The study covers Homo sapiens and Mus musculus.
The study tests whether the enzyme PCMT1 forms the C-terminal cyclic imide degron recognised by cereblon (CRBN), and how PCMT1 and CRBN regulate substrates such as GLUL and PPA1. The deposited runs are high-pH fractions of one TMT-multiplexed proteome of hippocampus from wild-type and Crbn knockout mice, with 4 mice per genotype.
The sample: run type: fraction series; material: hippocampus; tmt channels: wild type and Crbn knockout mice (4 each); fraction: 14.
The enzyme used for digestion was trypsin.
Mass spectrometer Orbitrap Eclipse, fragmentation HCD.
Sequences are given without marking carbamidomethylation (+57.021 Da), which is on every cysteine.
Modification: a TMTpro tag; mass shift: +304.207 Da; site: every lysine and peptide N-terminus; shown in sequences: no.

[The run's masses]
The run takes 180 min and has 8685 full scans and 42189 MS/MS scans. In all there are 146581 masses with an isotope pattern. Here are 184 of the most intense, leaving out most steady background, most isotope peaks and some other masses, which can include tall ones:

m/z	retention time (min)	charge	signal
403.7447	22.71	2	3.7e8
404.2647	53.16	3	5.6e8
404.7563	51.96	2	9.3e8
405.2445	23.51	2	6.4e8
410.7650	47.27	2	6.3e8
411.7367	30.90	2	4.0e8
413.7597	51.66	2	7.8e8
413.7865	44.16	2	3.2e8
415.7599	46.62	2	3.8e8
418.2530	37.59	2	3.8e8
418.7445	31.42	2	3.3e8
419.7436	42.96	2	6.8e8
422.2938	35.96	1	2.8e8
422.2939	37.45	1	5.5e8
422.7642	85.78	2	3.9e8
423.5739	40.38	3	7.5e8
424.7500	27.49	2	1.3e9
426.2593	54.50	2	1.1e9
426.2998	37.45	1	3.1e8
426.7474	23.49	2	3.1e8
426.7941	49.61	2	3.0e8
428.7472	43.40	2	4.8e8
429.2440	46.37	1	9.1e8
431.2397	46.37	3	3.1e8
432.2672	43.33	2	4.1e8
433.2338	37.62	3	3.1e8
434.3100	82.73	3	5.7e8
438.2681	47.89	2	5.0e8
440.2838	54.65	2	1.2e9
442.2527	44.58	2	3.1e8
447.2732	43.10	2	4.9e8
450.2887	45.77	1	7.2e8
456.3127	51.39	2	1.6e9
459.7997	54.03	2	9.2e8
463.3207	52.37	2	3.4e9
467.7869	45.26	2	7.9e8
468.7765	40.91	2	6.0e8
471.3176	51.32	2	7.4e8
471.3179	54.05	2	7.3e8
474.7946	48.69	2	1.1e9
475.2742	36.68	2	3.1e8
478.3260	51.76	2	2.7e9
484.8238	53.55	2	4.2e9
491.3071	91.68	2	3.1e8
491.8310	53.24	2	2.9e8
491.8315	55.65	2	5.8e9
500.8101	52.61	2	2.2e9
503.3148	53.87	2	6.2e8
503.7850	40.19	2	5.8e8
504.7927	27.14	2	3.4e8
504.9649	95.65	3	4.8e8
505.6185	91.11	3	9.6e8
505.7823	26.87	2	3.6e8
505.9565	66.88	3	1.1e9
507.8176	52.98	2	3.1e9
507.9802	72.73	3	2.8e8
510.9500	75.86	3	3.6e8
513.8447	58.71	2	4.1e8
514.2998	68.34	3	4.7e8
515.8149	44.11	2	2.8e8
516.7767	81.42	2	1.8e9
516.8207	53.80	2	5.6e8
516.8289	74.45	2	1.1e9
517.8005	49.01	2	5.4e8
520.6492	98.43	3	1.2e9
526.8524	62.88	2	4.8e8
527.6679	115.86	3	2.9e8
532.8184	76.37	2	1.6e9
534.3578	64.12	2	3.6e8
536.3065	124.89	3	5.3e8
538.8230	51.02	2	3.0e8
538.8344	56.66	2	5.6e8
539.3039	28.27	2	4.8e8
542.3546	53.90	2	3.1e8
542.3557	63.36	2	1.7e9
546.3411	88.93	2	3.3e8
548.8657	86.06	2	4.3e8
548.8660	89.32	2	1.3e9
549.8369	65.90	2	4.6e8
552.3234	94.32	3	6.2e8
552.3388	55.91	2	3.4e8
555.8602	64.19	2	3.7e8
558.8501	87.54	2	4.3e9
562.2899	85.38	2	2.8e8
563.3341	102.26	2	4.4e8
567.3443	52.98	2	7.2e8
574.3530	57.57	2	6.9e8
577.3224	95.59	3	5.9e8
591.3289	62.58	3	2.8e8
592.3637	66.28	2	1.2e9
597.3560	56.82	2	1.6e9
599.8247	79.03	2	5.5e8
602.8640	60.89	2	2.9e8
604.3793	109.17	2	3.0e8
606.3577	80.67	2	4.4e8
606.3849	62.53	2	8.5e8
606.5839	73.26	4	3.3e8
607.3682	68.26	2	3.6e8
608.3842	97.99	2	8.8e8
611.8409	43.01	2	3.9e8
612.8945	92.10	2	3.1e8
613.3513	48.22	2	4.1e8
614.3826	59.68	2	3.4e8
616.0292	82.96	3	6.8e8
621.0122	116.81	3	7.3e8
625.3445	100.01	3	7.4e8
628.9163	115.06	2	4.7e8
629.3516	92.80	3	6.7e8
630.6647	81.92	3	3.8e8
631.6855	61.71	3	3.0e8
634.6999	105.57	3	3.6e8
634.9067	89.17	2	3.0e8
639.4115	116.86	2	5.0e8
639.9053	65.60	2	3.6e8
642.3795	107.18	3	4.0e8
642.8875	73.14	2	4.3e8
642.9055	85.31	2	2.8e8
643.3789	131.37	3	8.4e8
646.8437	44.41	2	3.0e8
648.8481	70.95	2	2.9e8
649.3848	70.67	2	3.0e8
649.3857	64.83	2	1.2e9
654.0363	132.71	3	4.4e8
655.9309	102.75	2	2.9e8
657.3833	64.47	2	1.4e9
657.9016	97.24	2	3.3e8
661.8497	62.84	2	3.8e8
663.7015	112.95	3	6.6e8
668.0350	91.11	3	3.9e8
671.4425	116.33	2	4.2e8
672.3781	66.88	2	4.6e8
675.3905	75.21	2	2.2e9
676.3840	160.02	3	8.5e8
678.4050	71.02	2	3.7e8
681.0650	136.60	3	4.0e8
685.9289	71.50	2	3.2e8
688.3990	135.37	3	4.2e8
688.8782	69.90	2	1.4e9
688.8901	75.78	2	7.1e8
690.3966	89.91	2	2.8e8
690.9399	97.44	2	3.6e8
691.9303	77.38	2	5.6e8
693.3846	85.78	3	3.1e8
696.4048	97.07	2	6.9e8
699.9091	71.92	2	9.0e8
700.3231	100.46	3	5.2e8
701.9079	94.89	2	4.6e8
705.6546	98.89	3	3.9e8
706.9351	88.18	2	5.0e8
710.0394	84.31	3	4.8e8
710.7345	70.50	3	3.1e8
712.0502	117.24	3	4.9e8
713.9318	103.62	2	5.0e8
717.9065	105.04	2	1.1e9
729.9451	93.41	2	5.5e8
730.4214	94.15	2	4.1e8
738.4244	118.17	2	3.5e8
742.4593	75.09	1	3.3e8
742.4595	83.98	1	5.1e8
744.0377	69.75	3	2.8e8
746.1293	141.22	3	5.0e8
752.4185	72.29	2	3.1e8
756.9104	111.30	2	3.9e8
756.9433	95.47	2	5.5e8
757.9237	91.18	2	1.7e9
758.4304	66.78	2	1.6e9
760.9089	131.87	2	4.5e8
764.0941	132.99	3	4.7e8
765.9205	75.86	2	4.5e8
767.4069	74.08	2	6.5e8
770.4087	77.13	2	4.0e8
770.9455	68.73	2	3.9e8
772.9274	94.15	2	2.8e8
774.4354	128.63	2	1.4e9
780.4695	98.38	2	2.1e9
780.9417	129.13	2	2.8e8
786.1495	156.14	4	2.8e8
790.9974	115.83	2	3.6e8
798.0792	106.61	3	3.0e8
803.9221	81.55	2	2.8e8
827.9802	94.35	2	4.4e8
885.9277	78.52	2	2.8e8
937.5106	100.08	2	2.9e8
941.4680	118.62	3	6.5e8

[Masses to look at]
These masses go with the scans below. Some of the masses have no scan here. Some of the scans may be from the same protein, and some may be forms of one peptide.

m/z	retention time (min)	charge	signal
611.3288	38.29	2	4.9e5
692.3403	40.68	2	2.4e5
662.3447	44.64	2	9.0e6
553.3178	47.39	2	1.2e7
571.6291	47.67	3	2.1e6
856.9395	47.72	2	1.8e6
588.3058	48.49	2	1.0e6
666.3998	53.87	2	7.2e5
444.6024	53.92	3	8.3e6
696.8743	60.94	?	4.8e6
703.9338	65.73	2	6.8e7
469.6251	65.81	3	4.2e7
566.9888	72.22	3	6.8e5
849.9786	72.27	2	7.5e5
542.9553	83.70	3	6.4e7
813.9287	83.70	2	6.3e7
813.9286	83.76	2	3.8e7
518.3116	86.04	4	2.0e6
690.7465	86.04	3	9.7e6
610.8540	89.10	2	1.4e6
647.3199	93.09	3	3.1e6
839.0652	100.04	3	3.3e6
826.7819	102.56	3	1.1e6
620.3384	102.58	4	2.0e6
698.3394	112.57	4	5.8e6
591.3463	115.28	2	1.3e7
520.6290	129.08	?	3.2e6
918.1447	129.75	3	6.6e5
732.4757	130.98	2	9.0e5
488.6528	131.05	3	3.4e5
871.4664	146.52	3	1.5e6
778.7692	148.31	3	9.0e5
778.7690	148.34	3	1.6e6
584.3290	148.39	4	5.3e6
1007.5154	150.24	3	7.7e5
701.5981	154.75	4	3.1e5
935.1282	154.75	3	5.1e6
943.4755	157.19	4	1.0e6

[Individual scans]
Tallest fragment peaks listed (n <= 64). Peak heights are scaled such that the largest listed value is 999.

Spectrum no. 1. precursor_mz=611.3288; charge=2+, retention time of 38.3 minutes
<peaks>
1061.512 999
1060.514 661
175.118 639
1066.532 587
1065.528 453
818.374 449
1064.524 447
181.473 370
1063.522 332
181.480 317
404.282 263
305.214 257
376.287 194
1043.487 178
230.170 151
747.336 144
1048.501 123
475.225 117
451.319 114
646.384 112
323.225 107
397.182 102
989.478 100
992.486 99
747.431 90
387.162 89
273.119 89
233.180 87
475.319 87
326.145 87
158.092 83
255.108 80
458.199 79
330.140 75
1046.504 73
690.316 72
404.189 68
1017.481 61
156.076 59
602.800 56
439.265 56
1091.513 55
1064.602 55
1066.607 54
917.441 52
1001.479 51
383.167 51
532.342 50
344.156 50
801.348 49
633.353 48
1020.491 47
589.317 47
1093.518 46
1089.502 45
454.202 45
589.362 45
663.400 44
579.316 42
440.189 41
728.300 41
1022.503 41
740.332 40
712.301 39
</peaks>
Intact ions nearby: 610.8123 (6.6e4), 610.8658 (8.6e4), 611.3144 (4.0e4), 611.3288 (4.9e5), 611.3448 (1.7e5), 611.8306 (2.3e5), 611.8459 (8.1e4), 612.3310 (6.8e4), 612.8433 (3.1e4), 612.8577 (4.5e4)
Top hit: VAGGGTAGGDR
Est. probability: 0.99
Protein: Eukaryotic translation initiation factor 3 subunit J-A (Eif3j1, Q3UGC7) (or a close relative)
Ion assignments: {"y1 +R": 175.118, "y4 +GGD": 404.189, "y5 +A": 475.225, "y8 +GGT": 690.316, "y9 +G": 747.336, "y10 +A": 818.374, "b1 +V": 404.282, "b2 +A": 475.319, "b3 +G": 532.342, "b4 +G": 589.362, "b5 +G": 646.384, "b6 +T": 747.431, "y1-NH3": 158.092, "y2-NH3": 273.119, "y3-NH3": 330.140, "y4-NH3": 387.162, "y5-NH3": 458.199, "y10-NH3": 801.348, "a1": 376.287, "intact tag": 305.214}

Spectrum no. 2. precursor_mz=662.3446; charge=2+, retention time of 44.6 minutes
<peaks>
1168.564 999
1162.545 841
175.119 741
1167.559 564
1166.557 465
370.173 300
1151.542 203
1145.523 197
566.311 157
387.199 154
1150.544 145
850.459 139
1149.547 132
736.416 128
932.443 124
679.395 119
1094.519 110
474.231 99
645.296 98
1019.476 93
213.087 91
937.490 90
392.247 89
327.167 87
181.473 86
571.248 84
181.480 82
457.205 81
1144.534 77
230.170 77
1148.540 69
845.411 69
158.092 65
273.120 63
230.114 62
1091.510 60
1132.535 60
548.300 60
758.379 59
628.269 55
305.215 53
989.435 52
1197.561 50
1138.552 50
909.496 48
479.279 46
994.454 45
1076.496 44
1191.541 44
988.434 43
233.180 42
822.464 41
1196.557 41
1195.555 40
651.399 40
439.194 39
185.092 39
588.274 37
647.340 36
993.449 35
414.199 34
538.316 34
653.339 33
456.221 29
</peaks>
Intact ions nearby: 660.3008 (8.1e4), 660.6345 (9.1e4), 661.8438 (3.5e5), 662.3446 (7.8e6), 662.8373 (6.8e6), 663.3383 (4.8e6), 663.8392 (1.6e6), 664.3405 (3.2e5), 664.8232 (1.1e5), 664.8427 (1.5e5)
Top hit: SSSLGNSPDR
Est. probability: 0.99
Protein: Alpha-tubulin N-acetyltransferase 1 (Atat1, Q8K341)
Ion assignments: {"y1 +R": 175.119, "y3 +PD": 387.199, "y4 +S": 474.231, "y5 +N": 588.274, "y6 +G": 645.296, "y7 +L": 758.379, "y8 +S": 845.411, "y9 +S": 932.443, "b1 +S": 392.247, "b2 +S": 479.279, "b3 +S": 566.311, "b4 +L": 679.395, "b5 +G": 736.416, "b6 +N": 850.459, "b7 +S": 937.490, "y1-NH3": 158.092, "y2-NH3": 273.120, "y3-NH3": 370.173, "y4-H2O": 456.221, "y4-NH3": 457.205, "y5-NH3": 571.248, "y6-NH3": 628.269, "b3-H2O": 548.300, "b9-NH3": 1132.535, "a3": 538.316, "a4": 651.399, "a6": 822.464, "a7": 909.496, "precursor-H2O^2": 653.339, "intact tag": 305.215}

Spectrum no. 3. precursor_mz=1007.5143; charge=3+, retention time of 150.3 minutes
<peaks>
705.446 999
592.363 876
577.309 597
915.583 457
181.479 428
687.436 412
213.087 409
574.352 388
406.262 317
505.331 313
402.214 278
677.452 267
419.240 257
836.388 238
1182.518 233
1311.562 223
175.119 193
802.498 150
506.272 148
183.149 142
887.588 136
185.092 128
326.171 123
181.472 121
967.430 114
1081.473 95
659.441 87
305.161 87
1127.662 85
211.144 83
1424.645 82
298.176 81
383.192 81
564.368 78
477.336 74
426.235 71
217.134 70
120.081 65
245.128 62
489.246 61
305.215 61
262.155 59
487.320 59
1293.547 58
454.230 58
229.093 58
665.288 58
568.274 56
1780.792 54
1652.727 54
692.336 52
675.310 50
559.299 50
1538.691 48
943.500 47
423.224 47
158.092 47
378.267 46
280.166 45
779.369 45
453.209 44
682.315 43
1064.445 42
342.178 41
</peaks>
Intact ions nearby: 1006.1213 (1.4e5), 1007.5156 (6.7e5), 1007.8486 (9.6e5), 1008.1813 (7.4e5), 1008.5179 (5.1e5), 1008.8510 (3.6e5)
Top hit: TVSLPLPDLGANNLETNMGSDASPFR
Est. probability: 0.99
Protein: tRNA (adenine(58)-N(1))-methyltransferase catalytic subunit TRMT61A (Trmt61a, Q80XC2)
Ion assignments: {"y1 +R": 175.119, "y3 +PF": 419.240, "y4 +S": 506.272, "y5 +A": 577.309, "y6 +D": 692.336, "y7 +S": 779.369, "y8 +G": 836.388, "y9 +M": 967.430, "y10 +N": 1081.473, "y11 +T": 1182.518, "y12 +E": 1311.562, "y13 +L": 1424.645, "y14 +N": 1538.691, "y15 +N": 1652.727, "y17 +GA": 1780.792, "b1 +T": 406.262, "b2 +V": 505.331, "b3 +S": 592.363, "b4 +L": 705.446, "b5 +P": 802.498, "b6 +L": 915.583, "b8 +PD": 1127.662, "y1-NH3": 158.092, "y2-NH3": 305.161, "y3-NH3": 402.214, "y4-NH3": 489.246, "y4-NH3^2": 245.128, "y5-H2O": 559.299, "y6-NH3": 675.310, "y10-NH3": 1064.445, "y12-H2O": 1293.547, "b2-H2O": 487.320, "b3-H2O": 574.352, "b4-H2O": 687.436, "a1": 378.267, "a2": 477.336, "a3": 564.368, "a4": 677.452, "a6": 887.588, "internal-LP-CO": 183.149, "internal-SP": 185.092, "internal-LP": 211.144, "internal-PD": 213.087, "internal-NN": 229.093, "internal-SLP-H2O": 280.166, "internal-SLP": 298.176, "internal-LPD": 326.171, "internal-NNL": 342.178, "internal-PDLG": 383.192, "internal-PLPD": 423.224, "internal-PDLGA": 454.230, "internal-PDLGAN": 568.274, "imm. F": 120.081, "intact tag": 305.215}

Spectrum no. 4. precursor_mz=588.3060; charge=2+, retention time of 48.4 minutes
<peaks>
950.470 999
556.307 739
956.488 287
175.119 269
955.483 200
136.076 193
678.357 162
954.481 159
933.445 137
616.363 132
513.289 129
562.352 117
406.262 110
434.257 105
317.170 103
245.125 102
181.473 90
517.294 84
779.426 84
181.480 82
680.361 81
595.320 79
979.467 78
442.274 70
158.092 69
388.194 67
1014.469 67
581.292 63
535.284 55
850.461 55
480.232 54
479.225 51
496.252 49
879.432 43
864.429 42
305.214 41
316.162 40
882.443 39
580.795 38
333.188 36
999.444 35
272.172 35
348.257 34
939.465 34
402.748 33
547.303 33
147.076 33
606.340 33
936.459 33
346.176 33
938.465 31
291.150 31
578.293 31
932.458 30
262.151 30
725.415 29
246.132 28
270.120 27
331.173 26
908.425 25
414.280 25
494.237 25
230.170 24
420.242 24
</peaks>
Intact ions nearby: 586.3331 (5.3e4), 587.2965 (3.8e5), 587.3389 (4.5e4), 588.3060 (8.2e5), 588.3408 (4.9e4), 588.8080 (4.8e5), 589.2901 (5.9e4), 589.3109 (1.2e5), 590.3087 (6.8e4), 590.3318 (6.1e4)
Top hit: EM(ox)VYASR
Est. probability: 0.99
Protein: SRC kinase signaling inhibitor 1 (Srcin1, Q9QWI6)
Ion assignments: {"y1 +R": 175.119, "y2 +S": 262.151, "y3 +A": 333.188, "y4 +Y": 496.252, "y5 +V": 595.320, "b1 +E": 434.257, "b2 +M(ox)": 581.292, "b3 +V": 680.361, "y1-NH3": 158.092, "y2-NH3": 245.125, "y3-NH3": 316.162, "y4-NH3": 479.225, "y5-NH3": 578.293, "y6-CH4SO": 678.357, "b2-CH4SO": 517.294, "b3-CH4SO": 616.363, "b4-CH4SO": 779.426, "b5-CH4SO": 850.461, "a1": 406.262, "precursor-CH4SO^2": 556.307, "imm. Y": 136.076, "intact tag": 305.214}

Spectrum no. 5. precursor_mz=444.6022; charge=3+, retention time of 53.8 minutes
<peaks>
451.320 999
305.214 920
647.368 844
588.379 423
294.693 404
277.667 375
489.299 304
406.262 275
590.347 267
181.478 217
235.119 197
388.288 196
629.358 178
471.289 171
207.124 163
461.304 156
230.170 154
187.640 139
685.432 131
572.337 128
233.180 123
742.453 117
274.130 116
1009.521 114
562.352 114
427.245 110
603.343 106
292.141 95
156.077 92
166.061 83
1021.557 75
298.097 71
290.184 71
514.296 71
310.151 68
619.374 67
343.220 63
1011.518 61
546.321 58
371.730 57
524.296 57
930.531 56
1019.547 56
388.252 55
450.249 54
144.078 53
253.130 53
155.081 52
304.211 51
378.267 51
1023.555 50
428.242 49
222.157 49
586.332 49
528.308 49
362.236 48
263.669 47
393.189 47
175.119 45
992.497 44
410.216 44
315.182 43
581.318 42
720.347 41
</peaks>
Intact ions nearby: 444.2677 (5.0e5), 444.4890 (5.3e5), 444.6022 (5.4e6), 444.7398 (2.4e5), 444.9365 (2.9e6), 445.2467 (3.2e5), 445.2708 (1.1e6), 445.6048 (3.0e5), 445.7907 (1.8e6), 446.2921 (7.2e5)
Top hit: PSTGPHK
Est. probability: 0.99
Protein: Small ribosomal subunit protein eS4 (Rps4x, P62702) (or a close relative)
Ion assignments: {"y1 +K": 451.320, "y2 +H": 588.379, "y2^2": 294.693, "y3 +P": 685.432, "y3^2": 343.220, "y4 +G": 742.453, "y4^2": 371.730, "y6 +ST": 930.531, "b2 +PS": 489.299, "b3 +T": 590.347, "b4 +G": 647.368, "b2-H2O": 471.289, "b3-H2O": 572.337, "b4-H2O": 629.358, "a2": 461.304, "a3": 562.352, "a4": 619.374, "internal-GP": 155.081, "internal-PH-CO": 207.124, "internal-PH": 235.119, "internal-GPH": 292.141, "internal-TGPH": 393.189, "intact tag": 305.214}

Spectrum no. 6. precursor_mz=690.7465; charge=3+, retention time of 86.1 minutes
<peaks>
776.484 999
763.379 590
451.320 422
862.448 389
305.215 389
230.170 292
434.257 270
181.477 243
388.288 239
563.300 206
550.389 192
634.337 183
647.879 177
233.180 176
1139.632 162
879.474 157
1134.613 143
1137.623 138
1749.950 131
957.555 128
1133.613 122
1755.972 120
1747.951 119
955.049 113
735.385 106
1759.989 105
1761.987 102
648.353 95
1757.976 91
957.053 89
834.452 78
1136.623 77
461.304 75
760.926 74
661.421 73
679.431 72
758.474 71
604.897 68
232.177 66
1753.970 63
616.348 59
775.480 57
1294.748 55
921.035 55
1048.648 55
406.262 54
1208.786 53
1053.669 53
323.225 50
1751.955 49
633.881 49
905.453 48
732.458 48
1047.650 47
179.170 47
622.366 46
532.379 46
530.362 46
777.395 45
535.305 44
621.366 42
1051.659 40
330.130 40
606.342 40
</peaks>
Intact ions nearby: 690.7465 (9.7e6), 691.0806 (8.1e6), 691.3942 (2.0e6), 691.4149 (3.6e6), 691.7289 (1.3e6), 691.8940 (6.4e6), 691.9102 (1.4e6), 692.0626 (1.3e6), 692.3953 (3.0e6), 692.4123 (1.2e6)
Top hit: EEAEVKPEVK
Est. probability: 0.99
Protein: Eukaryotic translation initiation factor 3 subunit J-A (Eif3j1, Q3UGC7) (or a close relative)
Ion assignments: {"y1 +K": 451.320, "y2 +V": 550.389, "y3 +E": 679.431, "y4 +P": 776.484, "y5 +K": 1208.786, "y5^2": 604.897, "b1 +E": 434.257, "b2 +E": 563.300, "b3 +A": 634.337, "b4 +E": 763.379, "b5 +V": 862.448, "b6 +K": 1294.748, "b6^2": 647.879, "b8^2 +PE": 760.926, "y2-H2O": 532.379, "y3-H2O": 661.421, "y4-H2O": 758.474, "a1": 406.262, "a2": 535.305, "a3": 606.342, "a4": 735.385, "a5": 834.452, "internal-EAE": 330.130, "internal-KP": 530.362, "internal-AEVK": 732.458, "intact tag": 305.215}

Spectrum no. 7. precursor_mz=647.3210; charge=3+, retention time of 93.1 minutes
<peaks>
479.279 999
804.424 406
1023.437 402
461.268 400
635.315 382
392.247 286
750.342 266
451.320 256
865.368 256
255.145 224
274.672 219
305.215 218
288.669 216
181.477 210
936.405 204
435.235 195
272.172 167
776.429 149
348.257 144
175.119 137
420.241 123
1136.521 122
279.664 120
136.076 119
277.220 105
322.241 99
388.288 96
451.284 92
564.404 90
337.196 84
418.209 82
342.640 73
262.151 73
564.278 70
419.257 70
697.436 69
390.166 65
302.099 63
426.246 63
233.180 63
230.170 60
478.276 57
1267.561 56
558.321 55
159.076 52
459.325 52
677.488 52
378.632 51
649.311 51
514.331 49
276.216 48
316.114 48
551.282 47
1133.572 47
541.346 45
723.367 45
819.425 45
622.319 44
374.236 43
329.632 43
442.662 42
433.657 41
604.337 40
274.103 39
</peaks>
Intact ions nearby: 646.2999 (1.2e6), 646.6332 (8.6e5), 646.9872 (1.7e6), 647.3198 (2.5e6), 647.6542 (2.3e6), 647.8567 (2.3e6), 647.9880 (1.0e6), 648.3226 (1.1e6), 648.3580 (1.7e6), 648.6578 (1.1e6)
Top hit: SSPPMLSADDAEYPR
Est. probability: 0.90
Protein: SRC kinase signaling inhibitor 1 (Srcin1, Q9QWI6)
Ion assignments: {"y1 +R": 175.119, "y2 +P": 272.172, "y3 +Y": 435.235, "y4 +E": 564.278, "y5 +A": 635.315, "y6 +D": 750.342, "y7 +D": 865.368, "y8 +A": 936.405, "y9 +S": 1023.437, "y10 +L": 1136.521, "y11 +M": 1267.561, "b1 +S": 392.247, "b2 +S": 479.279, "b5 +PPM": 804.424, "y2-NH3": 255.145, "y3-NH3": 418.209, "b2-H2O": 461.268, "b3-H2O": 558.321, "a2": 451.284, "a5": 776.429, "internal-SA": 159.076, "internal-SAD": 274.103, "internal-ADD": 302.099, "internal-DAE": 316.114, "internal-EYP": 390.166, "imm. Y": 136.076, "intact tag": 305.215}

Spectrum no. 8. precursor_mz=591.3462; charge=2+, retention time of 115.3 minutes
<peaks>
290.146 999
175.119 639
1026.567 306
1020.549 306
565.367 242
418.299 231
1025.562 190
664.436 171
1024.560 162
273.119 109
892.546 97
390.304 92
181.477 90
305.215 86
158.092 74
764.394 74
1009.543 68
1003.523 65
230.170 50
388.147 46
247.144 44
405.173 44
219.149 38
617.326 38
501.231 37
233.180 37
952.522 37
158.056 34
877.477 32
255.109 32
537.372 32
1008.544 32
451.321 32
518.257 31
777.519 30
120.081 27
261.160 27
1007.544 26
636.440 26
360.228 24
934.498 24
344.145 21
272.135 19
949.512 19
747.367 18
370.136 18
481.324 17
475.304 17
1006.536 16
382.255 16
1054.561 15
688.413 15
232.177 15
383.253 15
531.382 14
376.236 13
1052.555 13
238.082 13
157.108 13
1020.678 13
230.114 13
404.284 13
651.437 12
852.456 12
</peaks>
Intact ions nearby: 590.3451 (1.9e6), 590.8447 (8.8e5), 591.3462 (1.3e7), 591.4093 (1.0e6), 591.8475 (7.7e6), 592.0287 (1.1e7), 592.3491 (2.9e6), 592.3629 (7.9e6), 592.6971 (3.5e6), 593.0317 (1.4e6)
Top hit: LFVLDDR
Est. probability: 0.99
Protein: Alpha-tubulin N-acetyltransferase 1 (Atat1, Q8K341)
Ion assignments: {"y1 +R": 175.119, "y2 +D": 290.146, "y3 +D": 405.173, "y4 +L": 518.257, "y5 +V": 617.326, "y6 +F": 764.394, "b1 +L": 418.299, "b2 +F": 565.367, "b3 +V": 664.436, "b4 +L": 777.519, "b5 +D": 892.546, "y1-H2O": 157.108, "y1-NH3": 158.092, "y2-H2O": 272.135, "y2-NH3": 273.119, "y3-NH3": 388.147, "y4-NH3": 501.231, "y6-NH3": 747.367, "a1": 390.304, "a2": 537.372, "a3": 636.440, "internal-FV-CO": 219.149, "internal-FV": 247.144, "internal-LDD": 344.145, "internal-FVL": 360.228, "imm. F": 120.081, "intact tag": 305.215}

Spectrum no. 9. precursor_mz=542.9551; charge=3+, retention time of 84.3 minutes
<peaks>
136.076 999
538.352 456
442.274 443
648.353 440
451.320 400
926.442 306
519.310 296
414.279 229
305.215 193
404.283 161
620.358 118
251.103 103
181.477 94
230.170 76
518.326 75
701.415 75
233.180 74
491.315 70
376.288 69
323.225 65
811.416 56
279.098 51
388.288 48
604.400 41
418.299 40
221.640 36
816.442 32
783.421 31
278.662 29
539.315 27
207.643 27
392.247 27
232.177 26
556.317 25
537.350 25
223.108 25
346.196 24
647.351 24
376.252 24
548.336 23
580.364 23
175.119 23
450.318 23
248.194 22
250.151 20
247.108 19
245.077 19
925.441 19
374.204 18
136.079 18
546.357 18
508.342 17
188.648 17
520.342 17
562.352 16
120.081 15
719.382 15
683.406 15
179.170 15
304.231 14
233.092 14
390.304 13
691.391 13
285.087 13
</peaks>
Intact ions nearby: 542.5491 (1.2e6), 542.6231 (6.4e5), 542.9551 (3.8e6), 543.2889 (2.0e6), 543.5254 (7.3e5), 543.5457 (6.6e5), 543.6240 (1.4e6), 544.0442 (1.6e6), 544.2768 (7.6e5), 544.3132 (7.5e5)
Top hit: VDEYDYSK
Est. probability: 0.99
Protein: Succinate dehydrogenase [ubiquinone] flavoprotein subunit, mitochondrial (Sdha, Q8K2B3)
Ion assignments: {"y1 +K": 451.320, "y2 +S": 538.352, "y3 +Y": 701.415, "y4 +D": 816.442, "b1 +V": 404.283, "b2 +D": 519.310, "b3 +E": 648.353, "b4 +Y": 811.416, "b5 +D": 926.442, "y2-H2O": 520.342, "y3-H2O": 683.406, "a1": 376.288, "a2": 491.315, "a3": 620.358, "a4": 783.421, "internal-YS-CO": 223.108, "internal-YS-H2O": 233.092, "internal-DE": 245.077, "internal-YS": 251.103, "internal-YD": 279.098, "imm. Y": 136.076, "intact tag": 305.215}

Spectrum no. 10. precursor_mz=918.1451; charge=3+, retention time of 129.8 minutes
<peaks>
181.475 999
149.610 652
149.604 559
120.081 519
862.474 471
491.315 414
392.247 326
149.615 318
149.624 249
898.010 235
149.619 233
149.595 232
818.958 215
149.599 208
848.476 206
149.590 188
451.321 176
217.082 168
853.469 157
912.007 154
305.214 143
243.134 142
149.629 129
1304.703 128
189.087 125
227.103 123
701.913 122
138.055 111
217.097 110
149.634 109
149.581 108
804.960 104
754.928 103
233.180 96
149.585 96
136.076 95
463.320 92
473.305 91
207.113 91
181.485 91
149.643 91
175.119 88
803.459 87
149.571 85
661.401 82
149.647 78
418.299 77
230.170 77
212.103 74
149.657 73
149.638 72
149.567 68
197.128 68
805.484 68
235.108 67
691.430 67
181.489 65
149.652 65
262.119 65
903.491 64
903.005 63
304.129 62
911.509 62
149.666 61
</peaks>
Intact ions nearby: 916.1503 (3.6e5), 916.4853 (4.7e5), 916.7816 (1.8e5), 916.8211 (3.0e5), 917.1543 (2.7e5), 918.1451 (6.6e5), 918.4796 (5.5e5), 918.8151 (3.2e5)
Top hit: SVPNTPLRPNQQSVFNSSFSEL
Est. probability: 0.90
Protein: Thyroid hormone receptor interactor 11 (Trip11, B2RY51)
Ion assignments: {"b1 +S": 392.247, "b2 +V": 491.315, "b5 +PNT": 803.459, "b11^2": 754.928, "b12^2 +Q": 818.958, "b13^2 +S": 862.474, "b14^2 +V": 912.007, "y2-H2O": 243.134, "b2-H2O": 473.305, "b13-H2O^2": 853.469, "b14-H2O^2": 903.005, "b14-NH3^2": 903.491, "a2": 463.320, "imm. F": 120.081, "intact tag": 305.214}

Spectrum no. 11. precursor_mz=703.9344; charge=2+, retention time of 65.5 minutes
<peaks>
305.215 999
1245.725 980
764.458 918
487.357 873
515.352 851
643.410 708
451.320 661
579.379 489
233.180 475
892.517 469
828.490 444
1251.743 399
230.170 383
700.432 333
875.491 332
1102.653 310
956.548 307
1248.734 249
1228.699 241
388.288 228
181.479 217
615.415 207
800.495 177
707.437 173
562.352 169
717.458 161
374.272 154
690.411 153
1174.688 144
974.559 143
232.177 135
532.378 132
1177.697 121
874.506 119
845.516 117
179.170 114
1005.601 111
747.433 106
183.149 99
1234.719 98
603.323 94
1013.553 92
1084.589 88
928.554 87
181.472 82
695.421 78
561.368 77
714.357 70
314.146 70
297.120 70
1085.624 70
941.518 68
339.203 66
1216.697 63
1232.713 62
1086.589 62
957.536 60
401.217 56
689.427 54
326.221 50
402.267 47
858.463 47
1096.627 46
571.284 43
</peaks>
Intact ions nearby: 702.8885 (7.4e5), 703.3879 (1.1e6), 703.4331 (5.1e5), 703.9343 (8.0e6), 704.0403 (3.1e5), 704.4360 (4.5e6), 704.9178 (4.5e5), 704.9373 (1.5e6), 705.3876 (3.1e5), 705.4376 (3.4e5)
Top hit: PIQGQQK
Est. probability: 0.99
Protein: Succinate dehydrogenase [ubiquinone] flavoprotein subunit, mitochondrial (Sdha, Q8K2B3)
Ion assignments: {"y1 +K": 451.320, "y2 +Q": 579.379, "y3 +Q": 707.437, "y4 +G": 764.458, "y5 +Q": 892.517, "y6 +I": 1005.601, "b1 +P": 402.267, "b2 +I": 515.352, "b3 +Q": 643.410, "b4 +G": 700.432, "b5 +Q": 828.490, "b6 +Q": 956.548, "y2-H2O": 561.368, "y2-NH3": 562.352, "y3-H2O": 689.427, "y3-NH3": 690.411, "y4-NH3": 747.433, "y5-NH3": 875.491, "a1": 374.272, "a2": 487.357, "a3": 615.415, "a5": 800.495, "a6": 928.554, "precursor-NH3^2": 695.421, "internal-QGQ": 314.146, "intact tag": 305.215}

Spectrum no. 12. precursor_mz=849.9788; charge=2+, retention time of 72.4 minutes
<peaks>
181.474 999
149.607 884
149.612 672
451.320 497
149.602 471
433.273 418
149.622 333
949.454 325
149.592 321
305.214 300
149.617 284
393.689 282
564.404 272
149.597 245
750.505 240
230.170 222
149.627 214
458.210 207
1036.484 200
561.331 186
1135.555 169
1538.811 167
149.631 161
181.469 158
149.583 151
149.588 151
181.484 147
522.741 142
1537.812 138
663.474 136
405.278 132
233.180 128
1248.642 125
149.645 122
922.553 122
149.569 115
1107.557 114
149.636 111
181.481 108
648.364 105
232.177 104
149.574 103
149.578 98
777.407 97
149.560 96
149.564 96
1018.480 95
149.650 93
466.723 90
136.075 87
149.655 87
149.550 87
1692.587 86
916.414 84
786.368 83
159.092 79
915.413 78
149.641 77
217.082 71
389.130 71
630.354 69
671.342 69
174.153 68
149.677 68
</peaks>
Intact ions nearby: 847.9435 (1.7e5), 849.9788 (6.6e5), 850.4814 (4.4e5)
Top hit: QQSEGDSVIK
Est. probability: 0.99
Protein: Thyroid hormone receptor interactor 11 (Trip11, B2RY51)
Ion assignments: {"y1 +K": 451.320, "y2 +I": 564.404, "y3 +V": 663.474, "y4 +S": 750.505, "y6 +GD": 922.553, "b1 +Q": 433.273, "b2 +Q": 561.331, "b3 +S": 648.364, "b4 +E": 777.407, "b6 +GD": 949.454, "b7 +S": 1036.484, "b8 +V": 1135.555, "b9 +I": 1248.642, "b3-H2O": 630.354, "b7-H2O": 1018.480, "a1": 405.278, "a8": 1107.557, "internal-SEGD": 389.130, "intact tag": 305.214}

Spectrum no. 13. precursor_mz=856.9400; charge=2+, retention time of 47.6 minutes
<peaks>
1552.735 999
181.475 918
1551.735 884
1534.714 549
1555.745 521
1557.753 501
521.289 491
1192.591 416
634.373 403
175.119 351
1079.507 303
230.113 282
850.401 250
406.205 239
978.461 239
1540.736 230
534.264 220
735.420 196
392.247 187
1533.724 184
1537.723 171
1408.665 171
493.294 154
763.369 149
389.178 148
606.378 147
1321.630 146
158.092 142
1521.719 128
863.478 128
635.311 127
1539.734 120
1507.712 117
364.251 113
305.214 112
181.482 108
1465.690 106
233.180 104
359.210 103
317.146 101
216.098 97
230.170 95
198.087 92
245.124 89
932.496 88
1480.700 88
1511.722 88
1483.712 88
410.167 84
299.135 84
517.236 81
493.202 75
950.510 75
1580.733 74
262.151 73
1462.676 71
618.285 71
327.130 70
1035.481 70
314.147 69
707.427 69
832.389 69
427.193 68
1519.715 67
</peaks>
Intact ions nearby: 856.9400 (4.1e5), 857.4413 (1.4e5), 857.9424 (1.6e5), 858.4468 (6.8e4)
Top hit: SELTQSQTQGSSR
Est. probability: 0.99
Protein: Thyroid hormone receptor interactor 11 (Trip11, B2RY51)
Ion assignments: {"y1 +R": 175.119, "y2 +S": 262.151, "y4 +GS": 406.205, "y5 +Q": 534.264, "y6 +T": 635.311, "y7 +Q": 763.369, "y8 +S": 850.401, "y9 +Q": 978.461, "y10 +T": 1079.507, "y11 +L": 1192.591, "y12 +E": 1321.630, "b1 +S": 392.247, "b2 +E": 521.289, "b3 +L": 634.373, "b4 +T": 735.420, "b5 +Q": 863.478, "b6 +S": 950.510, "y1-NH3": 158.092, "y2-NH3": 245.124, "y4-NH3": 389.178, "y5-NH3": 517.236, "y6-NH3": 618.285, "y8-H2O": 832.389, "b6-H2O": 932.496, "a1": 364.251, "a2": 493.294, "a3": 606.378, "a4": 707.427, "internal-QS-H2O": 198.087, "internal-QS": 216.098, "internal-TQ": 230.113, "internal-TQS-H2O": 299.135, "internal-TQS": 317.146, "intact tag": 305.214}

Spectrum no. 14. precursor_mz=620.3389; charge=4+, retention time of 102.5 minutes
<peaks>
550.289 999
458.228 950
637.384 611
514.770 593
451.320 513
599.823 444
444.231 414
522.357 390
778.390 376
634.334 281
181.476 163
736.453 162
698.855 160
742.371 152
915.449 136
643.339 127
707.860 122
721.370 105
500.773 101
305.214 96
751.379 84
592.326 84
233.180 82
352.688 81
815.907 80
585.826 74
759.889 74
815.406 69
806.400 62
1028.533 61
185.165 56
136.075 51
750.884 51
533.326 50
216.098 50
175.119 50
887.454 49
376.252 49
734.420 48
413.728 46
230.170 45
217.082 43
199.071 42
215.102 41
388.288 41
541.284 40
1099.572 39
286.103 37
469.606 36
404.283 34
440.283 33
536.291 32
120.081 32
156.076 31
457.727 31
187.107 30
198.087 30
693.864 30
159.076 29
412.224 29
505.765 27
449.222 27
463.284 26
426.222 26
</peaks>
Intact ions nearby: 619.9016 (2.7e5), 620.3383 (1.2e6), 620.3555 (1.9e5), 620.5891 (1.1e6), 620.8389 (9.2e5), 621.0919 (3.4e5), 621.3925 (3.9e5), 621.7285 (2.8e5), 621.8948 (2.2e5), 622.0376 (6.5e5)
Top hit: ASEEGHLAVSESQLVDAK
Est. probability: 0.99
Protein: Solute carrier family 41 member 3 (Slc41a3, Q921R8)
Ion assignments: {"y1 +K": 451.320, "y2 +A": 522.357, "y3 +D": 637.384, "y4 +V": 736.453, "b1 +A": 376.252, "b2 +S": 463.284, "b3 +E": 592.326, "b4 +E": 721.370, "b5 +G": 778.390, "b6 +H": 915.449, "b6^2": 458.228, "b7 +L": 1028.533, "b7^2": 514.770, "b8 +A": 1099.572, "b8^2": 550.289, "b9^2 +V": 599.823, "b10^2 +S": 643.339, "b11^2 +E": 707.860, "b12^2 +S": 751.379, "b13^2 +Q": 815.406, "b6-H2O^2": 449.222, "b7-H2O^2": 505.765, "b8-H2O^2": 541.284, "b10-H2O^2": 634.334, "b11-H2O^2": 698.855, "b12-H2O^2": 742.371, "b13-H2O^2": 806.400, "a6": 887.454, "internal-VS": 187.107, "internal-SQ-H2O": 198.087, "internal-SE-H2O": 199.071, "internal-VD": 215.102, "internal-SQ": 216.098, "internal-SE": 217.082, "intact tag": 305.214, "b13^2 iso1": 815.907}

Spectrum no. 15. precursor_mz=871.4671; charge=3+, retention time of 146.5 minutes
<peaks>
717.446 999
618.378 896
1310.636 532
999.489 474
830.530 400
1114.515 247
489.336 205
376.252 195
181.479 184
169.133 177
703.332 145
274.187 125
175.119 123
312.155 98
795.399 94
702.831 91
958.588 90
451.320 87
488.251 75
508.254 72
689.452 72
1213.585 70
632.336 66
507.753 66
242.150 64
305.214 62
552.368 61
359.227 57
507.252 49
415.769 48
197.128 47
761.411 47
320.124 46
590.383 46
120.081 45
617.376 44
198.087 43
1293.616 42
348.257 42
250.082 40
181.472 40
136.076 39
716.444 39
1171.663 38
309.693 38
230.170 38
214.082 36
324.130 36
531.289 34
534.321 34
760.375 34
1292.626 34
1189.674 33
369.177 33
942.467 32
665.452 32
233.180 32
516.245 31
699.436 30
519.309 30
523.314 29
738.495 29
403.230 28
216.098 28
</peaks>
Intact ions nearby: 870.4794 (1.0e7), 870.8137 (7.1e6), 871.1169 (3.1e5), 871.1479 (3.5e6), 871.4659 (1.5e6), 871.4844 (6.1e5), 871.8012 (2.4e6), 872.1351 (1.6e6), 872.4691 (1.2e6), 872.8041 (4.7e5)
Top hit: AIEVLQSSGLPVDGFYTQEVR
Est. probability: 0.99
Protein: Cancer-related nucleoside-triphosphatase homolog (Ntpcr, Q9CQA9)
Ion assignments: {"y1 +R": 175.119, "y2 +V": 274.187, "y3 +E": 403.230, "y4 +Q": 531.289, "y5 +T": 632.336, "y6 +Y": 795.399, "y7 +F": 942.467, "y8 +G": 999.489, "y9 +D": 1114.515, "y10 +V": 1213.585, "y11 +P": 1310.636, "b1 +A": 376.252, "b2 +I": 489.336, "b3 +E": 618.378, "b4 +V": 717.446, "b5 +L": 830.530, "b6 +Q": 958.588, "b9 +SSG": 1189.674, "y11-H2O": 1292.626, "y11-NH3": 1293.616, "b4-H2O": 699.436, "b9-H2O": 1171.663, "a1": 348.257, "a3": 590.383, "a4": 689.452, "internal-PV-CO": 169.133, "internal-PV": 197.128, "internal-QS-H2O": 198.087, "internal-QS": 216.098, "internal-LQ": 242.150, "internal-PVD": 312.155, "internal-DGF": 320.124, "internal-PVDG": 369.177, "internal-PVDGF": 516.245, "imm. F": 120.081, "imm. Y": 136.076, "intact tag": 305.214}

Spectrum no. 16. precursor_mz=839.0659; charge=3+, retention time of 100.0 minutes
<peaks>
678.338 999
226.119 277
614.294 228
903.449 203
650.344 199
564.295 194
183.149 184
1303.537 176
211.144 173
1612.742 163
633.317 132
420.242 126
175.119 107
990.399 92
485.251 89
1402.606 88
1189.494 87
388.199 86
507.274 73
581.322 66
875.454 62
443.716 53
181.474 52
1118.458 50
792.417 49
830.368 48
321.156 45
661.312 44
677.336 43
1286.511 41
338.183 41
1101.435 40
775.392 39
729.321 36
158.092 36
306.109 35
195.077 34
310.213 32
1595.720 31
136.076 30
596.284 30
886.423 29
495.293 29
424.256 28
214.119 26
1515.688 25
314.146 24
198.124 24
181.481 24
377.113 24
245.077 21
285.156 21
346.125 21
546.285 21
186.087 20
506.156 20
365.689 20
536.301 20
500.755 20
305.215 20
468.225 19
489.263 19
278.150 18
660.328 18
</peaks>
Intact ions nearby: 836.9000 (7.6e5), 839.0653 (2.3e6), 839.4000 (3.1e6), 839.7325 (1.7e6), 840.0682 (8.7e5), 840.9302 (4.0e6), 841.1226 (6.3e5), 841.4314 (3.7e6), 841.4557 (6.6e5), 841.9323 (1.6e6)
Top hit: DSGNPQPLVNAQCTDEFYR
Est. probability: 0.99
Protein: Transient receptor potential cation channel subfamily V member 2 (Trpv2, Q9WTR1)
Ion assignments: {"y1 +R": 175.119, "y2 +Y": 338.183, "y3 +F": 485.251, "y4 +E": 614.294, "y5 +D": 729.321, "y6 +T": 830.368, "y7 +C": 990.399, "y8 +Q": 1118.458, "y9 +A": 1189.494, "y10 +N": 1303.537, "y11 +V": 1402.606, "y12 +L": 1515.688, "y13 +P": 1612.742, "b1 +D": 420.242, "b2 +S": 507.274, "b3 +G": 564.295, "b4 +N": 678.338, "b5 +P": 775.392, "b6 +Q": 903.449, "y1-NH3": 158.092, "y2-NH3": 321.156, "y3-NH3": 468.225, "y4-H2O": 596.284, "y8-NH3": 1101.435, "y10-NH3": 1286.511, "y13-NH3": 1595.720, "b2-H2O": 489.263, "b3-H2O": 546.285, "b4-H2O": 660.328, "b4-NH3": 661.312, "b6-NH3": 886.423, "a3": 536.301, "a4": 650.344, "a6": 875.454, "internal-PL-CO": 183.149, "internal-NA": 186.087, "internal-PQ-CO": 198.124, "internal-PL": 211.144, "internal-VN": 214.119, "internal-PQ": 226.119, "internal-DE": 245.077, "internal-VNA": 285.156, "internal-PLV": 310.213, "internal-NAQ": 314.146, "internal-TDE": 346.125, "internal-CTD": 377.113, "internal-PLVN": 424.256, "internal-PLVNA": 495.293, "internal-CTDE": 506.156, "imm. Y": 136.076, "intact tag": 305.215}

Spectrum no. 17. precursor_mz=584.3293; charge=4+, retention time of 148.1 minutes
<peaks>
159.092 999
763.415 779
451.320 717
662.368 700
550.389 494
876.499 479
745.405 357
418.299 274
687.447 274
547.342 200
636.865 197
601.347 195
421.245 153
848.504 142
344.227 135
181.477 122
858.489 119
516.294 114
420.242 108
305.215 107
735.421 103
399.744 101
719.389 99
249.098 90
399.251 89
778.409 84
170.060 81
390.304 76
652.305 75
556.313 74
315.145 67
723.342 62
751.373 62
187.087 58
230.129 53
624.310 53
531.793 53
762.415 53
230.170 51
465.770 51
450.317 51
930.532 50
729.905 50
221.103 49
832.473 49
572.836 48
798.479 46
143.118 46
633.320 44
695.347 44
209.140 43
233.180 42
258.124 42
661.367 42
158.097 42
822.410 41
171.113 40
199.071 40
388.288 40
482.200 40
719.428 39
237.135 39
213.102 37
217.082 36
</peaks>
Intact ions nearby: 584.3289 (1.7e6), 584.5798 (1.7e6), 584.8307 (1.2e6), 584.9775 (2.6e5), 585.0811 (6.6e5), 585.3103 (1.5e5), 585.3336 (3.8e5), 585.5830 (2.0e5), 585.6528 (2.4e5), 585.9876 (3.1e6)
Top hit: LEDTLWAGLTDQHVK
Est. probability: 0.99
Protein: 3-ketoacyl-CoA thiolase, mitochondrial (Acaa2, Q8BWT1)
Ion assignments: {"y1 +K": 451.320, "y2 +V": 550.389, "y3 +H": 687.447, "y3^2": 344.227, "y5 +DQ": 930.532, "y5^2": 465.770, "y6^2 +T": 516.294, "y7^2 +L": 572.836, "y8^2 +G": 601.347, "y9^2 +A": 636.865, "y10^2 +W": 729.905, "b1 +L": 418.299, "b2 +E": 547.342, "b3 +D": 662.368, "b4 +T": 763.415, "b5 +L": 876.499, "y4-NH3": 798.479, "y4-NH3^2": 399.744, "b4-H2O": 745.405, "b5-H2O": 858.489, "a1": 390.304, "a4": 735.421, "a5": 848.504, "internal-GL-CO": 143.118, "internal-GL": 171.113, "internal-DT-H2O": 199.071, "internal-HV-CO": 209.140, "internal-DT": 217.082, "internal-WA-CO": 230.129, "internal-HV": 237.135, "internal-WA": 258.124, "internal-WAG": 315.145, "internal-TDQH": 482.200, "imm. W": 159.092, "intact tag": 305.215}

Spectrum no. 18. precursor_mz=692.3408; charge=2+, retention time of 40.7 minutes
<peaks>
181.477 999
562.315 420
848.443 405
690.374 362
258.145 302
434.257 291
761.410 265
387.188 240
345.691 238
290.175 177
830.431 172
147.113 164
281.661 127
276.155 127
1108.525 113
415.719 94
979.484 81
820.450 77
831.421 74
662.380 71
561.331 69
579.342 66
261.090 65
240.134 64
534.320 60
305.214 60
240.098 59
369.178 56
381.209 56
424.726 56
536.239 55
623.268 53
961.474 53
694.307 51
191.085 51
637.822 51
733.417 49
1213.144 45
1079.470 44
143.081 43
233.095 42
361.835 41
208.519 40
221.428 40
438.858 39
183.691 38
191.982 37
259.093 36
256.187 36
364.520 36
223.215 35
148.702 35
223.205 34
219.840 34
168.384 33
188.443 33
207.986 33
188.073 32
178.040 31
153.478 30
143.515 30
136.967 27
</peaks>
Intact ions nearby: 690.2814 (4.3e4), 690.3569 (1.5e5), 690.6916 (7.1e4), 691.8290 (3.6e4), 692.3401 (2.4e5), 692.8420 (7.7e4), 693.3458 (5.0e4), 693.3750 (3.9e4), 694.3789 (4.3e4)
Top hit: EVEADDVM(ox)R
Est. probability: 0.90
Protein: Voltage-dependent N-type calcium channel subunit alpha-1B (CACNA1B, Q00975, Homo sapiens)
Ion assignments: {"y4": 536.239, "b1 +E": 434.257, "b3 +VE": 662.380, "b4 +A": 733.417, "b5 +D": 848.443, "b5-H2O": 830.431, "a5": 820.450}

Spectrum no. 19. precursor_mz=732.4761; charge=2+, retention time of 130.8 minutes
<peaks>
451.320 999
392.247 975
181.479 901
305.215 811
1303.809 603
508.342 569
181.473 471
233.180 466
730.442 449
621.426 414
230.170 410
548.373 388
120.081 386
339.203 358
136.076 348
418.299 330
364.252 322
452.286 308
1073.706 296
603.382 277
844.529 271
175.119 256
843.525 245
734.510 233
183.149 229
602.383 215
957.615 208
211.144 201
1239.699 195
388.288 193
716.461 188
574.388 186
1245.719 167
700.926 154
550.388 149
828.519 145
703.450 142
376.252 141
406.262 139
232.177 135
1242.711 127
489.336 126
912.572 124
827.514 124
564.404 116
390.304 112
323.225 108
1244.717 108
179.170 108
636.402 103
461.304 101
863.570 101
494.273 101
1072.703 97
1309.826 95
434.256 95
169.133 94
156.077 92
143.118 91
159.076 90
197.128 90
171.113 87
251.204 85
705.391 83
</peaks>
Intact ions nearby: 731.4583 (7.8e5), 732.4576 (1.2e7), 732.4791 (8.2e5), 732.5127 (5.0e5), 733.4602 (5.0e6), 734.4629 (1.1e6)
Top hit: SPLQLLGK
Est. probability: 0.99
Protein: Inter-alpha-trypsin inhibitor heavy chain H3 (Itih3, Q61704)
Ion assignments: {"y1 +K": 451.320, "y2 +G": 508.342, "y3 +L": 621.426, "y4 +L": 734.510, "y7 +PLQ": 1072.703, "b1 +S": 392.247, "b3 +PL": 602.383, "b4 +Q": 730.442, "b5 +L": 843.525, "a1": 364.252, "a2": 461.304, "a3": 574.388, "internal-PLQ": 339.203, "internal-PLQL": 452.286, "intact tag": 305.215}

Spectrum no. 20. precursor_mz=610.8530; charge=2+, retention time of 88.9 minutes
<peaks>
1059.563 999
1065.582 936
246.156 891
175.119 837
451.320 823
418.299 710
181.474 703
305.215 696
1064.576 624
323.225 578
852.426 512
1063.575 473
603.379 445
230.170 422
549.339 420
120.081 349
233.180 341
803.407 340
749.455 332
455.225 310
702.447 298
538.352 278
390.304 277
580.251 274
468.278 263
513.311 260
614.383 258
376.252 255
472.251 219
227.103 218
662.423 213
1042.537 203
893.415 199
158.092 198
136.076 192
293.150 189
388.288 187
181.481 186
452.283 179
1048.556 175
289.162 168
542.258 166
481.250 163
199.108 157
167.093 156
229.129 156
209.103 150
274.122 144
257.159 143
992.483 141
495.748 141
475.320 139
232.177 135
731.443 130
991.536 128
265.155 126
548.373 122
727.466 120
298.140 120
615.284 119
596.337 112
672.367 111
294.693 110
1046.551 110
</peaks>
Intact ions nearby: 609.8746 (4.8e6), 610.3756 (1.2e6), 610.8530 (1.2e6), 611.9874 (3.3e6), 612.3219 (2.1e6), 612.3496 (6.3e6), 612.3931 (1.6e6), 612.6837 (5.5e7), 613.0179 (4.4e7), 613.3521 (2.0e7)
Top hit: IMLSPEAR
Est. probability: 0.99
Protein: NAD kinase (Nadk, P58058)
Ion assignments: {"y1 +R": 175.119, "y2 +A": 246.156, "y4 +PE": 472.251, "y6 +LS": 672.367, "y7 +M": 803.407, "b1 +I": 418.299, "b2 +M": 549.339, "b3 +L": 662.423, "b4 +S": 749.455, "y1-NH3": 158.092, "y2-NH3": 229.129, "y4-NH3": 455.225, "y5-NH3": 542.258, "b4-H2O": 731.443, "a1": 390.304, "internal-PEA": 298.140, "intact tag": 305.215}

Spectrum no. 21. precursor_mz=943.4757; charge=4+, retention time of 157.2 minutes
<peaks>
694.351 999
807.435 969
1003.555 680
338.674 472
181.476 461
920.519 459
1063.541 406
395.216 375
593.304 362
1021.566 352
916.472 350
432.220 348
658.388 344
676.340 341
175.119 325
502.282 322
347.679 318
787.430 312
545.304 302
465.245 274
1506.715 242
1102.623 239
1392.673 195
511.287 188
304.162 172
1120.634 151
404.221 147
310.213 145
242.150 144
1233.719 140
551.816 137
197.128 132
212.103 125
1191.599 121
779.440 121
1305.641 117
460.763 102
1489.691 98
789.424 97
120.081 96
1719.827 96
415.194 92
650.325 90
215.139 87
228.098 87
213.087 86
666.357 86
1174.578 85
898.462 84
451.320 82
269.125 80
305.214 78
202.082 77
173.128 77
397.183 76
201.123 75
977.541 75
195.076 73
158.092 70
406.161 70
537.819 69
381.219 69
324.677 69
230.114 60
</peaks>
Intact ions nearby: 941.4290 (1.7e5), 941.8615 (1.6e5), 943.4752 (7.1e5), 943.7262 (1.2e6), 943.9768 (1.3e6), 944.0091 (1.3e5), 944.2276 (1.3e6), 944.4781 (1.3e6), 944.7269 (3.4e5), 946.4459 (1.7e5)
Top hit: CQTLLTVLQTSGTGSEAGGVNSNQFEELLQER
Est. probability: 0.99
Protein: Thyroid hormone receptor interactor 11 (Trip11, B2RY51)
Ion assignments: {"y1 +R": 175.119, "y2 +E": 304.162, "y3 +Q": 432.220, "y4 +L": 545.304, "y5 +L": 658.388, "y6 +E": 787.430, "y7 +E": 916.472, "y8 +F": 1063.541, "y9 +Q": 1191.599, "y10 +N": 1305.641, "y11 +S": 1392.673, "y12 +N": 1506.715, "y15 +GGV": 1719.827, "b1 +C": 465.245, "b2 +Q": 593.304, "b3 +T": 694.351, "b4 +L": 807.435, "b5 +L": 920.519, "b6 +T": 1021.566, "b7 +V": 1120.634, "b8 +L": 1233.719, "y1-NH3": 158.092, "y3-NH3": 415.194, "y7-H2O": 898.462, "y9-NH3": 1174.578, "y12-NH3": 1489.691, "b3-H2O": 676.340, "b4-H2O": 789.424, "b6-H2O": 1003.555, "b7-H2O": 1102.623, "a3": 666.357, "a4": 779.440, "internal-TV-CO": 173.128, "internal-TL-H2O": 197.128, "internal-TV": 201.123, "internal-NS": 202.082, "internal-QT-H2O": 212.103, "internal-TL": 215.139, "internal-QT": 230.114, "internal-LQ": 242.150, "internal-FEE": 406.161, "imm. F": 120.081, "intact tag": 305.214}

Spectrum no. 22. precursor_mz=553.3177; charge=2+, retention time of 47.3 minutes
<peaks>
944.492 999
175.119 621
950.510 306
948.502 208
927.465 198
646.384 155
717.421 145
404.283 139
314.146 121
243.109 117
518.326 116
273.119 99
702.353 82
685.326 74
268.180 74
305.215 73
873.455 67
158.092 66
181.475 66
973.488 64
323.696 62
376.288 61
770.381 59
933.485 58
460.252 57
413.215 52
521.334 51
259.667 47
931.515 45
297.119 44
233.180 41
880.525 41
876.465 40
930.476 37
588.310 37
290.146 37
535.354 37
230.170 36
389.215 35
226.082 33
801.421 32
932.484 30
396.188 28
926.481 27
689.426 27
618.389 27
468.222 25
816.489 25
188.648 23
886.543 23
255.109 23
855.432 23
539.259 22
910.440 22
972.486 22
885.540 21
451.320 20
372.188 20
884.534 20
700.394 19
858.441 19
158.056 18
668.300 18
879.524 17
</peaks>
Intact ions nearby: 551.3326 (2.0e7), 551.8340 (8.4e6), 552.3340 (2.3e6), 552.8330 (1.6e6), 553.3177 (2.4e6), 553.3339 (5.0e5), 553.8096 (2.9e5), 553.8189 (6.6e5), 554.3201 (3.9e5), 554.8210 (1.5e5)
Top hit: VNQAVDR
Est. probability: 0.99
Protein: Synaptic vesicle glycoprotein 2C (Sv2c, Q69ZS6)
Ion assignments: {"y1 +R": 175.119, "y2 +D": 290.146, "y3 +V": 389.215, "y4 +A": 460.252, "y5 +Q": 588.310, "y6 +N": 702.353, "b1 +V": 404.283, "b2 +N": 518.326, "b3 +Q": 646.384, "b4 +A": 717.421, "b5 +V": 816.489, "b6 +D": 931.515, "y1-NH3": 158.092, "y2-NH3": 273.119, "y3-NH3": 372.188, "y6-NH3": 685.326, "b4-NH3": 700.394, "a1": 376.288, "a3": 618.389, "a4": 689.426, "internal-NQA": 314.146, "internal-NQAV": 413.215, "intact tag": 305.215}

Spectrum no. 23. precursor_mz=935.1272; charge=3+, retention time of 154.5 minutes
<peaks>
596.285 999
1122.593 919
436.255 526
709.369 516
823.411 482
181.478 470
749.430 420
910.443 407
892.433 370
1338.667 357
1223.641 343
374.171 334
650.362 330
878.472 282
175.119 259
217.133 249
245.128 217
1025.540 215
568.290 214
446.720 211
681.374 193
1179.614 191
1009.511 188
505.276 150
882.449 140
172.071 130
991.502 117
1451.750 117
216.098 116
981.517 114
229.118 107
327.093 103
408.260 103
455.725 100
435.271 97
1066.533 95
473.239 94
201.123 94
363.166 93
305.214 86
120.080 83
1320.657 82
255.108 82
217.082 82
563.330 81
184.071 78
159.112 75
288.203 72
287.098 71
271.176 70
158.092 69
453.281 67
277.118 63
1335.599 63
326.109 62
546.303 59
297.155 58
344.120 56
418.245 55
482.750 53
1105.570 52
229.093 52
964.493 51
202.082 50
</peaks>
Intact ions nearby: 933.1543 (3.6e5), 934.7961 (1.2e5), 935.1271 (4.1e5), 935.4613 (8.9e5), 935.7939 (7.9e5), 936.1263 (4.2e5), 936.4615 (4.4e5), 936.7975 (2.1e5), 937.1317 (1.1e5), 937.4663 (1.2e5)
Top hit: MCINSVGNGDIDTPFEVSQFLR
Est. probability: 0.99
Protein: Translin-associated protein X (Tsnax, Q9QZE7)
Ion assignments: {"y1 +R": 175.119, "y2 +L": 288.203, "y3 +F": 435.271, "y4 +Q": 563.330, "y5 +S": 650.362, "y6 +V": 749.430, "y7 +E": 878.472, "y8 +F": 1025.540, "y9 +P": 1122.593, "y10 +T": 1223.641, "y11 +D": 1338.667, "y12 +I": 1451.750, "b1 +M": 436.255, "b2 +C": 596.285, "b3 +I": 709.369, "b4 +N": 823.411, "b5 +S": 910.443, "b6 +V": 1009.511, "b7 +G": 1066.533, "y1-NH3": 158.092, "y2-NH3": 271.176, "y3-NH3": 418.245, "y4-NH3": 546.303, "y9-NH3": 1105.570, "y11-H2O": 1320.657, "b5-H2O": 892.433, "b6-H2O": 991.502, "b10-NH3": 1335.599, "a1": 408.260, "a2": 568.290, "a3": 681.374, "a5": 882.449, "a6": 981.517, "internal-GN": 172.071, "internal-NS-H2O": 184.071, "internal-DI-CO": 201.123, "internal-NS": 202.082, "internal-SQ": 216.098, "internal-DT": 217.082, "internal-PF-CO": 217.133, "internal-GNG": 229.093, "internal-DI": 229.118, "internal-PF": 245.128, "internal-FE": 277.118, "internal-NGD": 287.098, "internal-GNGD": 344.120, "internal-SQF": 363.166, "internal-PFE": 374.171, "internal-PFEV": 473.239, "imm. F": 120.080, "intact tag": 305.214}

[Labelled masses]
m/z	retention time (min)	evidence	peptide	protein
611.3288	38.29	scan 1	VAGGGTAGGDR	Eif3j1 (or a close relative)
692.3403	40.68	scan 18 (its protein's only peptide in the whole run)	EVEADDVM(ox)R	CACNA1B (rests on one peptide)
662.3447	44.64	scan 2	SSSLGNSPDR	Atat1
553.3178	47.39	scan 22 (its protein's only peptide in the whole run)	VNQAVDR	Sv2c (rests on one peptide)
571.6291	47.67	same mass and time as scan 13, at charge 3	SELTQSQTQGSSR	Trip11
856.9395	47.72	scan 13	SELTQSQTQGSSR	Trip11
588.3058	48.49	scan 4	EM(ox)VYASR	Srcin1
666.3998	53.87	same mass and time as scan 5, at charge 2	PSTGPHK	Rps4x (or a close relative)
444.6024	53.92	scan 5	PSTGPHK	Rps4x (or a close relative)
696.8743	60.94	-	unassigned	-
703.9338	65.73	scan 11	PIQGQQK	Sdha
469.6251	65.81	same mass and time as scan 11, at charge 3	PIQGQQK	Sdha
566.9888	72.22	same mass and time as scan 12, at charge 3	QQSEGDSVIK	Trip11
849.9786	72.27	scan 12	QQSEGDSVIK	Trip11
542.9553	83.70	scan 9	VDEYDYSK	Sdha
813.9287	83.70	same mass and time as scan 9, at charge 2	VDEYDYSK	Sdha
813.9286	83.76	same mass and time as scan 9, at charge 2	VDEYDYSK	Sdha
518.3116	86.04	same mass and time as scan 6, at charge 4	EEAEVKPEVK	Eif3j1 (or a close relative)
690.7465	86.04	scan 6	EEAEVKPEVK	Eif3j1 (or a close relative)
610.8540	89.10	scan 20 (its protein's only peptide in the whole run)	IMLSPEAR	Nadk (rests on one peptide)
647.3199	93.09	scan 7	SSPPMLSADDAEYPR	Srcin1
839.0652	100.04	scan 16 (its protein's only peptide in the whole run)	DSGNPQPLVNAQCTDEFYR	Trpv2 (rests on one peptide)
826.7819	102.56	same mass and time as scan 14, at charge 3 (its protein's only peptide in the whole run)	ASEEGHLAVSESQLVDAK	Slc41a3 (rests on one peptide)
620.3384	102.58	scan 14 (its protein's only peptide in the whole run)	ASEEGHLAVSESQLVDAK	Slc41a3 (rests on one peptide)
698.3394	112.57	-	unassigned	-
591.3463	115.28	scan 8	LFVLDDR	Atat1
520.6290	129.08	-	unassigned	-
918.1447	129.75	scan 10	SVPNTPLRPNQQSVFNSSFSEL	Trip11
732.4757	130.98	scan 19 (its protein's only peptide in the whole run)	SPLQLLGK	Itih3 (rests on one peptide)
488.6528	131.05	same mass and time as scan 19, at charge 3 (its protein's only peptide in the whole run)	SPLQLLGK	Itih3 (rests on one peptide)
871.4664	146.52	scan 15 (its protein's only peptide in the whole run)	AIEVLQSSGLPVDGFYTQEVR	Ntpcr (rests on one peptide)
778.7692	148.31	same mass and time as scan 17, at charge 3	LEDTLWAGLTDQHVK	Acaa2
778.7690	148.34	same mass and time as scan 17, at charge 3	LEDTLWAGLTDQHVK	Acaa2
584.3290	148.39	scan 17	LEDTLWAGLTDQHVK	Acaa2
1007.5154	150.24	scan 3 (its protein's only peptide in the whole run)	TVSLPLPDLGANNLETNMGSDASPFR	Trmt61a (rests on one peptide)
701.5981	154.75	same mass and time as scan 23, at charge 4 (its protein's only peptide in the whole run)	MCINSVGNGDIDTPFEVSQFLR	Tsnax (rests on one peptide)
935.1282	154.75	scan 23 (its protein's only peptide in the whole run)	MCINSVGNGDIDTPFEVSQFLR	Tsnax (rests on one peptide)
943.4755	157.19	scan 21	CQTLLTVLQTSGTGSEAGGVNSNQFEELLQER	Trip11

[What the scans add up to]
- Scans 1 and 6: 2 peptides of Eukaryotic translation initiation factor 3 subunit J-A (Eif3j1, Q3UGC7). These scans cover residues 31-41 and 64-73 of its 261 residues. Each could also come from a close relative.
- Scans 2 and 8: 2 peptides of Alpha-tubulin N-acetyltransferase 1 (Atat1, Q8K341). These scans cover residues 104-110 and 270-279 of its 421 residues.
- Scans 4 and 7: 2 peptides of SRC kinase signaling inhibitor 1 (Srcin1, Q9QWI6). These scans cover residues 46-60 and 348-354 of its 1250 residues.
- Scans 9 and 11: 2 peptides of Succinate dehydrogenase [ubiquinone] flavoprotein subunit, mitochondrial (Sdha, Q8K2B3). These scans cover residues 601-615 of its 664 residues.
- Scans 10, 12, 13 and 21: 4 peptides of Thyroid hormone receptor interactor 11 (Trip11, B2RY51). These scans cover residues 521-530, 625-637, 1177-1208 and 1839-1860 of its 1976 residues.